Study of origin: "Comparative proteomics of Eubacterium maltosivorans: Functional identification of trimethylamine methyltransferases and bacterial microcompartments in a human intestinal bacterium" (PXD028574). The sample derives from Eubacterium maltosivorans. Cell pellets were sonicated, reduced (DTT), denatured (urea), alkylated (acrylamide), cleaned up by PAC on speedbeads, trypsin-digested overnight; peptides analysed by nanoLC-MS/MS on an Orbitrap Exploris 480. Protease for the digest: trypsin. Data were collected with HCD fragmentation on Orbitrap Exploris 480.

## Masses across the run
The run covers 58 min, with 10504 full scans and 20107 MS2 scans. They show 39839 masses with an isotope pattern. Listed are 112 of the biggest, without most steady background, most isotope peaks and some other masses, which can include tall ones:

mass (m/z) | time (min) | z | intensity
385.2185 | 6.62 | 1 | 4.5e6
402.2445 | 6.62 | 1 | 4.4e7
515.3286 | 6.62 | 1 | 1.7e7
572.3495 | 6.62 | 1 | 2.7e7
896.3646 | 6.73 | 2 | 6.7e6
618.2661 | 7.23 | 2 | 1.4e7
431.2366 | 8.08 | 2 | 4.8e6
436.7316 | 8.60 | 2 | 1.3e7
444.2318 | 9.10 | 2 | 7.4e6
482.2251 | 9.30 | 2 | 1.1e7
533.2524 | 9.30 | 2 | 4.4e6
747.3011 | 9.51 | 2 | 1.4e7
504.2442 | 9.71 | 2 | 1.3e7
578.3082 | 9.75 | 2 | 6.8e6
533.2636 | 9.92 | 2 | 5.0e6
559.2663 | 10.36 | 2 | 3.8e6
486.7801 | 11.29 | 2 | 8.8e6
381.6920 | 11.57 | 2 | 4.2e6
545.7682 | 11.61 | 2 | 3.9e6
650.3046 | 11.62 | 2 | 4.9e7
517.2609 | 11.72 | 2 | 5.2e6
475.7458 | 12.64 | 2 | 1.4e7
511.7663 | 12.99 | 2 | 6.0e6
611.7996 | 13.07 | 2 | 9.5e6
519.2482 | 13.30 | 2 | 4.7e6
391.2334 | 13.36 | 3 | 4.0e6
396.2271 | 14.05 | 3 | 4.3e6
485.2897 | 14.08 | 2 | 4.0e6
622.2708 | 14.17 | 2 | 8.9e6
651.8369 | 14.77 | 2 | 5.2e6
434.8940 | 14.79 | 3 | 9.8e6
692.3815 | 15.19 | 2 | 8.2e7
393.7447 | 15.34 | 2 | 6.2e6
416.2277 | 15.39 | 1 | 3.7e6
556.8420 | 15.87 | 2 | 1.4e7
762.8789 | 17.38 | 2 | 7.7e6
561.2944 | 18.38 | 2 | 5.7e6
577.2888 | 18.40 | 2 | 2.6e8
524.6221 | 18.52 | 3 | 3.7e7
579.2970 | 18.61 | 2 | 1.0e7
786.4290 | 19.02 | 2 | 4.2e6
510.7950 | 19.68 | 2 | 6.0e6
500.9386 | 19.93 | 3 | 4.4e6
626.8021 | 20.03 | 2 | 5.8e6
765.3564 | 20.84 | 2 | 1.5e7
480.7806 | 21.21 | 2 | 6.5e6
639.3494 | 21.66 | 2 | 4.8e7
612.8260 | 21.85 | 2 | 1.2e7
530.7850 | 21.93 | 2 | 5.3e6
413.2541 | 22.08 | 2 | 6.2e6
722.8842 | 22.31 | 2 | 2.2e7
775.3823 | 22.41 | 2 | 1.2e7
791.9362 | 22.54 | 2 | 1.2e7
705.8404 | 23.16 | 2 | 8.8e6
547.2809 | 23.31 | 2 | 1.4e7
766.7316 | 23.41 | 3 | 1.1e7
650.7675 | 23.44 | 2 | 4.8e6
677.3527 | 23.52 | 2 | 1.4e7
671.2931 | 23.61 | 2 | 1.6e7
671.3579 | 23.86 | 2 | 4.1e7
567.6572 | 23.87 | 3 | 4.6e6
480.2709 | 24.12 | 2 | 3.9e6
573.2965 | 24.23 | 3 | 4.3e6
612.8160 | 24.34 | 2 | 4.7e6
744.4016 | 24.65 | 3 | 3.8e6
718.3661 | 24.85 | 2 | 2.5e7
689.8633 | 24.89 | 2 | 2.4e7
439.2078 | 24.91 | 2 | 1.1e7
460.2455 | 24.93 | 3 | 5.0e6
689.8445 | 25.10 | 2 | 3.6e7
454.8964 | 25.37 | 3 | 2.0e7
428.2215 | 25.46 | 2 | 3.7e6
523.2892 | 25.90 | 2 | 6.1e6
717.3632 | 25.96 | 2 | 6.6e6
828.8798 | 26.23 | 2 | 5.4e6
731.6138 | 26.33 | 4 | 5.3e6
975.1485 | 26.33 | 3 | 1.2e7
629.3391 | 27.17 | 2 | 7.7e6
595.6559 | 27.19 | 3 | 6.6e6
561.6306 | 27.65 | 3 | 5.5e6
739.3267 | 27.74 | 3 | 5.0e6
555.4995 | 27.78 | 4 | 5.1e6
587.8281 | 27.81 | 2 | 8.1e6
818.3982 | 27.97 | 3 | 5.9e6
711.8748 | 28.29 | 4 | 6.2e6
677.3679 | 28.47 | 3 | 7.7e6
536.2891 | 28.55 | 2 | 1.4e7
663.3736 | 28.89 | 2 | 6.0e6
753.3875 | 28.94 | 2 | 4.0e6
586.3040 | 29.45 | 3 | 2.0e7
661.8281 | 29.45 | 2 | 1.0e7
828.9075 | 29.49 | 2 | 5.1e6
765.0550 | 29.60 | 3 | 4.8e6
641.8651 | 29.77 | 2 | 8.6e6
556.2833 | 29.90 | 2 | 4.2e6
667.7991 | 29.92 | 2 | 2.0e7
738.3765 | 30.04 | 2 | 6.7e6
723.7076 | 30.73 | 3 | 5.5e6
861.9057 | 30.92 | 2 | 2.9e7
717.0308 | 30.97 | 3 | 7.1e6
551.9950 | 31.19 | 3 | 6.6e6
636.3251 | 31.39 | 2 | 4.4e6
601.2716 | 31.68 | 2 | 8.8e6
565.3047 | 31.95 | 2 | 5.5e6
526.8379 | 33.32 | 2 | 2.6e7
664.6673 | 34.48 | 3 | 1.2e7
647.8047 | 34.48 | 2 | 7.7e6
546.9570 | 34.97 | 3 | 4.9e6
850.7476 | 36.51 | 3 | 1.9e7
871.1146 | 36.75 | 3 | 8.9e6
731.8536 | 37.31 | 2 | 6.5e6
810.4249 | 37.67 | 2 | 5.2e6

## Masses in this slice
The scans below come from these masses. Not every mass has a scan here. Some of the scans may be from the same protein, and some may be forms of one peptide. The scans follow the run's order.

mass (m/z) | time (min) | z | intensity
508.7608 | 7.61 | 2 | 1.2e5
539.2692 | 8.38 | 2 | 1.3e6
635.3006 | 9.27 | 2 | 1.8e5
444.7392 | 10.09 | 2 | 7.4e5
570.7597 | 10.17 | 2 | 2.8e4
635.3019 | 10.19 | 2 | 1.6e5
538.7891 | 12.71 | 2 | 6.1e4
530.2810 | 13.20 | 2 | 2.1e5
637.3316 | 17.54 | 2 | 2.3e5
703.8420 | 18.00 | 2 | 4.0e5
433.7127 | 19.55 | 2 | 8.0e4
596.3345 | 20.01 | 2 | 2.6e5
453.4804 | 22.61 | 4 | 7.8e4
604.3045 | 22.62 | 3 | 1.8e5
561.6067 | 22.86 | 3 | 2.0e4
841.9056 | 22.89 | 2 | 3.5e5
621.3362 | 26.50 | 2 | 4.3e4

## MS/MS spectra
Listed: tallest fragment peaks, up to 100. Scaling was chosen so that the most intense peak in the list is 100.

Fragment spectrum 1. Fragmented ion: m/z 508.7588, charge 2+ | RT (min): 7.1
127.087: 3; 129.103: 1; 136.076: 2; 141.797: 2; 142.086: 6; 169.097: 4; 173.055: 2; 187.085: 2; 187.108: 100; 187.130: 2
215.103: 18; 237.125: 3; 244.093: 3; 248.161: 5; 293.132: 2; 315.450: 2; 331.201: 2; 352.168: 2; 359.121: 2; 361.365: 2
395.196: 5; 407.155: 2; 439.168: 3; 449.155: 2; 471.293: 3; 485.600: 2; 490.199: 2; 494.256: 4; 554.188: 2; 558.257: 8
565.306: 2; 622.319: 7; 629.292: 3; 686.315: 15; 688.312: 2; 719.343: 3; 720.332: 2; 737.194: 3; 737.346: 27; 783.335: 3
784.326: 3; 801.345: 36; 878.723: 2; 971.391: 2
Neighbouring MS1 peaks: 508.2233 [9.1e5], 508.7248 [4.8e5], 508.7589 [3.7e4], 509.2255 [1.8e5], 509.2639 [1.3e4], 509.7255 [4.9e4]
Annotation: nothing assigned
Peptide matches: unknown

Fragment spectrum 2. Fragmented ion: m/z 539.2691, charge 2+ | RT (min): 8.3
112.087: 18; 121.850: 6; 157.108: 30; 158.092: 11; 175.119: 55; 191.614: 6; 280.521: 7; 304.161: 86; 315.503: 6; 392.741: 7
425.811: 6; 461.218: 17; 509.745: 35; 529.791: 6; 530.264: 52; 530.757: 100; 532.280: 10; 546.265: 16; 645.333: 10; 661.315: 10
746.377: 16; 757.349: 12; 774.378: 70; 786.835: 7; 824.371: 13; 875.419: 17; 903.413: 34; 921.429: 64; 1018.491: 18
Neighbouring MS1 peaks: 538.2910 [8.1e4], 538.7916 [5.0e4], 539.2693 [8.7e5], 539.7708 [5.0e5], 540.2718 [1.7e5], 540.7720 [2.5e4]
Annotation:
m/z 175.119: y1 +R
m/z 304.161: y2 +E
m/z 661.315: y5 +EVE
m/z 824.371: y6 +Y
m/z 921.429: y7 +P
m/z 461.218: y7 2+
m/z 546.265: b4
m/z 645.333: b5 +V
m/z 774.378: b6 +E
m/z 903.413: b7 +E
m/z 157.108: y1-H2O
m/z 158.092: y1-NH3
m/z 757.349: b6-NH3
m/z 746.377: a6
m/z 875.419: a7
m/z 530.264: precursor-H2O 2+
m/z 530.757: precursor-NH3 2+
m/z 112.087: Imm-R-NH3
Peptide matches:
* RPYEVEER, near certain, 99%

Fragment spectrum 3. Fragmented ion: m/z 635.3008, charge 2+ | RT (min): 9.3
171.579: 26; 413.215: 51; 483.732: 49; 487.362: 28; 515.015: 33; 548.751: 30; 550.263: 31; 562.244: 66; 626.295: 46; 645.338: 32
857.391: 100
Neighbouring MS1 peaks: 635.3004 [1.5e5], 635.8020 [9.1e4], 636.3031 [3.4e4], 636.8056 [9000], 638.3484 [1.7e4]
Annotation:
m/z 413.215: y3 +HEK
m/z 550.263: y4 +H
m/z 857.391: b7
m/z 562.244: b9 2+ +HE
m/z 626.295: precursor-H2O 2+
Peptide matches:
* YDADRVHHEK, very likely, 90%

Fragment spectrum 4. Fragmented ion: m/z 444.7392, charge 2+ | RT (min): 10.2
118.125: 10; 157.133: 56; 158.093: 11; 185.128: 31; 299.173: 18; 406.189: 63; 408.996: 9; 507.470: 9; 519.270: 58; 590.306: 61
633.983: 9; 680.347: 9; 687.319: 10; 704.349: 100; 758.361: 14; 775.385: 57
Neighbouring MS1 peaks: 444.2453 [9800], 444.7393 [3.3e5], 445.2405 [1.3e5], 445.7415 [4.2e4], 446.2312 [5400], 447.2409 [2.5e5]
Annotation:
m/z 406.189: y3 +GC[Propionamide]R
m/z 519.270: y4 +L
m/z 590.306: y5 +A
m/z 704.349: y6 +N
m/z 775.385: y7 +A
m/z 185.128: b2 +LA
m/z 299.173: b3 +N
m/z 158.093: y1-NH3
m/z 687.319: y6-NH3
m/z 758.361: y7-NH3
m/z 157.133: a2
Peptide matches:
* LANALGC[Propionamide]R, likely, 70%

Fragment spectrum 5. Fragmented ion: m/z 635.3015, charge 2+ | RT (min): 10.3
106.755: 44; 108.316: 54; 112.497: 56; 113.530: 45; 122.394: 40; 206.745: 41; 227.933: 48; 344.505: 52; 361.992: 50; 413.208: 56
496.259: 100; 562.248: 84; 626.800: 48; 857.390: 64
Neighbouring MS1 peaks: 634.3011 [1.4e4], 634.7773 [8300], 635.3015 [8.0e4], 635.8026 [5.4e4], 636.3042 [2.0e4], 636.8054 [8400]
Same precursor as scan 3. Recurring here: that scan's b7, b9 2+ and y3.
Annotation:
m/z 413.208: y3 +HEK
m/z 496.259: y8 2+
m/z 857.390: b7
m/z 562.248: b9 2+ +HE
m/z 626.800: precursor-NH3 2+
Peptide matches:
* YDADRVHHEK, very likely, 90%

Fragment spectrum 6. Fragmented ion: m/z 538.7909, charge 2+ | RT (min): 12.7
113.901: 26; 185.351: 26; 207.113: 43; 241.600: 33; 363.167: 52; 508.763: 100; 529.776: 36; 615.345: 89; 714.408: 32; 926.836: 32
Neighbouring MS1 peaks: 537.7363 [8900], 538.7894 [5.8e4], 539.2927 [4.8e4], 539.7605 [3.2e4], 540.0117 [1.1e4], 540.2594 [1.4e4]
Annotation:
m/z 615.345: y7
m/z 714.408: y8 +V
m/z 363.167: b3 +AYQ
m/z 207.113: a2
m/z 529.776: precursor-H2O 2+
Peptide matches:
* AYQVPGGTVGK, toss-up, 60%

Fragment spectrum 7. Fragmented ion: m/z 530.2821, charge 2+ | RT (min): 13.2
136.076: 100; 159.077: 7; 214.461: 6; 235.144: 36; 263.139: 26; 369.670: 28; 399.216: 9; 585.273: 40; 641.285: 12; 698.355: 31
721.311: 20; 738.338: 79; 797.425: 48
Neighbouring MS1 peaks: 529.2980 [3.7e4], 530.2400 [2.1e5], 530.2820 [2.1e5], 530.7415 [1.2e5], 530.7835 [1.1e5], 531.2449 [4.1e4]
Annotation:
m/z 585.273: y5
m/z 698.355: y6 +I
m/z 797.425: y7 +V
m/z 399.216: y7 2+
m/z 263.139: b2 +YV
m/z 235.144: a2
m/z 136.076: Imm-Y
Peptide matches:
* YVVIGHSER, very likely, 90%

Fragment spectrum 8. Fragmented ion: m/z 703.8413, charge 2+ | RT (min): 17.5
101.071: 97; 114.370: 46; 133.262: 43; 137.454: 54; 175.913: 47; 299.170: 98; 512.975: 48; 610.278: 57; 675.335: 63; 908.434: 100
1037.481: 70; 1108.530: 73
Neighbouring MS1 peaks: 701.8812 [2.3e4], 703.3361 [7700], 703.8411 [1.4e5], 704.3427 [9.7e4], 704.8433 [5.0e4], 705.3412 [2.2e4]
Annotation:
m/z 908.434: y9
m/z 1037.481: y10 +E
m/z 1108.530: y11 +A
m/z 675.335: y13 2+ +LQ
m/z 299.170: b3 +GLQ
m/z 610.278: y12-NH3 2+
m/z 101.071: Imm-Q
Peptide matches:
* GLQAEGMMDKAAGK, very likely, 90%

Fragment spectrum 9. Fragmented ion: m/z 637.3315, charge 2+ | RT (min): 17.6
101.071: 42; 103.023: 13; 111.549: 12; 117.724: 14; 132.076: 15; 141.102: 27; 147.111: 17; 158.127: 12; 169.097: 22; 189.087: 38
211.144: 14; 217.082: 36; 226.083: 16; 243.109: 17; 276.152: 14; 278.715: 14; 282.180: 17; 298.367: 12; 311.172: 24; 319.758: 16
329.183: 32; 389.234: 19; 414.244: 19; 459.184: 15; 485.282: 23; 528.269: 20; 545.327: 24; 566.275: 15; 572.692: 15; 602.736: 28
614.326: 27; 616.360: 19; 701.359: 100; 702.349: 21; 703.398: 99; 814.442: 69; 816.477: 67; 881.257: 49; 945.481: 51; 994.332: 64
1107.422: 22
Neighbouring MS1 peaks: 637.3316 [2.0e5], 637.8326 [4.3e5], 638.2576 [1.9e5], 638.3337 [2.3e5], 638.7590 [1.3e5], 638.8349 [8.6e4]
Annotation:
m/z 414.244: y4
m/z 485.282: y5 +A
m/z 614.326: y6 +E
m/z 701.359: y7 +S
m/z 814.442: y8 +L
m/z 945.481: y9 +M
m/z 329.183: b3 +LSQ
m/z 528.269: y10-H2O 2+
m/z 311.172: b3-H2O
m/z 101.071: Imm-Q
Peptide matches:
* LSQMLSEAPAAR, near certain, 99%

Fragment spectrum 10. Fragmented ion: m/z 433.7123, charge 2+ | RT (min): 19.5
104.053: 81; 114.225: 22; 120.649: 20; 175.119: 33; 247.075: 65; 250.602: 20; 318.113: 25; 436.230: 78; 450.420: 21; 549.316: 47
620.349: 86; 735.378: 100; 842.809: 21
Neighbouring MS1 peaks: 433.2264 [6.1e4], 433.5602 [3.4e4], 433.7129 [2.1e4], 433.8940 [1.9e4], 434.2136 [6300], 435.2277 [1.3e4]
Annotation:
m/z 175.119: y1 +R
m/z 436.230: y3 +FN
m/z 549.316: y4 +I
m/z 620.349: y5 +A
m/z 735.378: y6 +N[Deamidated]
m/z 247.075: b2 +MN[Deamidated]
m/z 318.113: b3 +A
m/z 104.053: Imm-M
Peptide matches:
* MN[Deamidated]AIFNR, near certain, 99%

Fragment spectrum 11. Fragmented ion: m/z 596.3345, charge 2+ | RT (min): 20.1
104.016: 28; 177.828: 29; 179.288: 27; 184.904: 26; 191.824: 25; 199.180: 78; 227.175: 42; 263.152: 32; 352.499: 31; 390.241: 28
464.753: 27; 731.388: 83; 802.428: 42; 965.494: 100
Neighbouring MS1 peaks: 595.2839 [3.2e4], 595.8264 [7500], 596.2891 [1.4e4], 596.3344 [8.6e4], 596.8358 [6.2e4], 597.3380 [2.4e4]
Annotation:
m/z 731.388: y7
m/z 802.428: y8 +A
m/z 965.494: y9 +Y
m/z 227.175: b2 +II
m/z 390.241: b3 +Y
m/z 199.180: a2
Peptide matches:
* IIYAPEGTSLK, very likely, 90%

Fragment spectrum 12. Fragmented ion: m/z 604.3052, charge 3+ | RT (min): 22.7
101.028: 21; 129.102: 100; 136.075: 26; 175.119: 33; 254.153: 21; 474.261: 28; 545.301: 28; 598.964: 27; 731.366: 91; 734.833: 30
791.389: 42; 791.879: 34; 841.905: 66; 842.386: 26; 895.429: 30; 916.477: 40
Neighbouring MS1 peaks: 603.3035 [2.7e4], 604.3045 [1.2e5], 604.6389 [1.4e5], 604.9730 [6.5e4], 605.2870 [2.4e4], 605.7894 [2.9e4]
Annotation:
m/z 175.119: y1 +R
m/z 474.261: y4 +EAV
m/z 545.301: y5 +A
m/z 731.366: y7 +DA
m/z 916.477: y9 +GK
m/z 734.833: y13 2+
m/z 791.389: y14 2+ +I
m/z 841.905: y15 2+ +T
m/z 895.429: b7
m/z 136.075: Imm-Y
Peptide matches:
* KTIEEMYGKDAAEAVR, near certain, 99%

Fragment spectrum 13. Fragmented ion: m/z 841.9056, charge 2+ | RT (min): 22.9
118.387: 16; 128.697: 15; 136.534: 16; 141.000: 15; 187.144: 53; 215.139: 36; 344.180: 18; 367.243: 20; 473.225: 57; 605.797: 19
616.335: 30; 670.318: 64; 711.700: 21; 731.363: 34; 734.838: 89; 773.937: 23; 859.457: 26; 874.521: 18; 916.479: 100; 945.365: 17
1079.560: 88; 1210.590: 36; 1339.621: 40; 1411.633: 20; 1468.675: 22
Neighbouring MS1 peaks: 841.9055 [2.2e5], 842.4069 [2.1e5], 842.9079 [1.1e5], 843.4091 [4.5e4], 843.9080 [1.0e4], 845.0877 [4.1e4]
Relative to scan 12, the neutral mass is about 128.10 Da lighter. Shared peaks include that scan's y7, y9 and y13 2+.
Annotation:
m/z 616.335: y6
m/z 731.363: y7 +D
m/z 859.457: y8 +K
m/z 916.479: y9 +G
m/z 1079.560: y10 +Y
m/z 1210.590: y11 +M
m/z 605.797: y11 2+
m/z 1339.621: y12 +E
m/z 670.318: y12 2+
m/z 1468.675: y13 +E
m/z 734.838: y13 2+
m/z 215.139: b2 +TI
m/z 344.180: b3 +E
m/z 473.225: b4 +E
m/z 187.144: a2
Peptide matches:
* TIEEMYGKDAAEAVR, near certain, 99%

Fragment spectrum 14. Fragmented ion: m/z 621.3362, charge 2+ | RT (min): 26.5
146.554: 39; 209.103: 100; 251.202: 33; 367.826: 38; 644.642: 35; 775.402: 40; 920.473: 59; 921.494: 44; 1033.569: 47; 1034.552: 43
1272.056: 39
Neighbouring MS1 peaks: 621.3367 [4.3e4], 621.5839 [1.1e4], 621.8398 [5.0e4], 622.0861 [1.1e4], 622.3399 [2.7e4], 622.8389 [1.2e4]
Annotation:
m/z 920.473: y8
m/z 1033.569: y9 +I
m/z 209.103: b2 +AH
Peptide matches:
* AHIGELTTLMR, toss-up, 60%

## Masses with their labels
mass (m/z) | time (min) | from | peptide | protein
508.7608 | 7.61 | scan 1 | unknown | -
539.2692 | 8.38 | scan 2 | RPYEVEER | Nitroreductase family protein (A0A4P9C4L3)
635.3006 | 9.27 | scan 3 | YDADRVHHEK | Nitroreductase family protein (A0A4P9C4L3)
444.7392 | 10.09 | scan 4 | LANALGC[Propionamide]R (uncertain) | Phosphate butyryltransferase (A0A4P9CBH7), if the peptide is right
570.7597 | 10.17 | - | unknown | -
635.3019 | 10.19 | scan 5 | YDADRVHHEK | Nitroreductase family protein (A0A4P9C4L3)
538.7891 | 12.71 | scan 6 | AYQVPGGTVGK (uncertain) | gadC, if the peptide is right
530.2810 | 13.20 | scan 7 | YVVIGHSER | tpiA
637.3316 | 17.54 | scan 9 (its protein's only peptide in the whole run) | LSQMLSEAPAAR | Dihydroorotase (A0A4P9CAL4) (rests on one peptide)
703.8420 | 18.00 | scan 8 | GLQAEGMMDKAAGK | CsbD family protein (A0A4P9C4G3)
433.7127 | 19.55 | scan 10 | MN[Deamidated]AIFNR | Nitroreductase family protein (A0A4P9C4L3)
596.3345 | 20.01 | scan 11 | IIYAPEGTSLK | IMP dehydrogenase (A0A4P9C9K0)
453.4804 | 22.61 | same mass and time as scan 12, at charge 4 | KTIEEMYGKDAAEAVR | tpiA
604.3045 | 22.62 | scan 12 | KTIEEMYGKDAAEAVR | tpiA
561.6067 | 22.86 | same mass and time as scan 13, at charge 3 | TIEEMYGKDAAEAVR | tpiA
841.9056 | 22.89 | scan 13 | TIEEMYGKDAAEAVR | tpiA
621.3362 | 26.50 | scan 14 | AHIGELTTLMR (uncertain) | Ubiquinone biosynthesis protein COQ7 (A0A4V1GLS4), if the peptide is right

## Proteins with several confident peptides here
- Scans 2, 3, 5 and 10: 3 peptides of Nitroreductase family protein (CPZ25_002615, A0A4P9C4L3). These scans cover residues 1-7 and 148-165 of its 169 residues.
- Scans 7, 12 and 13: 3 peptides of Triosephosphate isomerase (tpiA, A0A4P9CB37). These scans cover residues 90-98 and 190-205 of its 246 residues.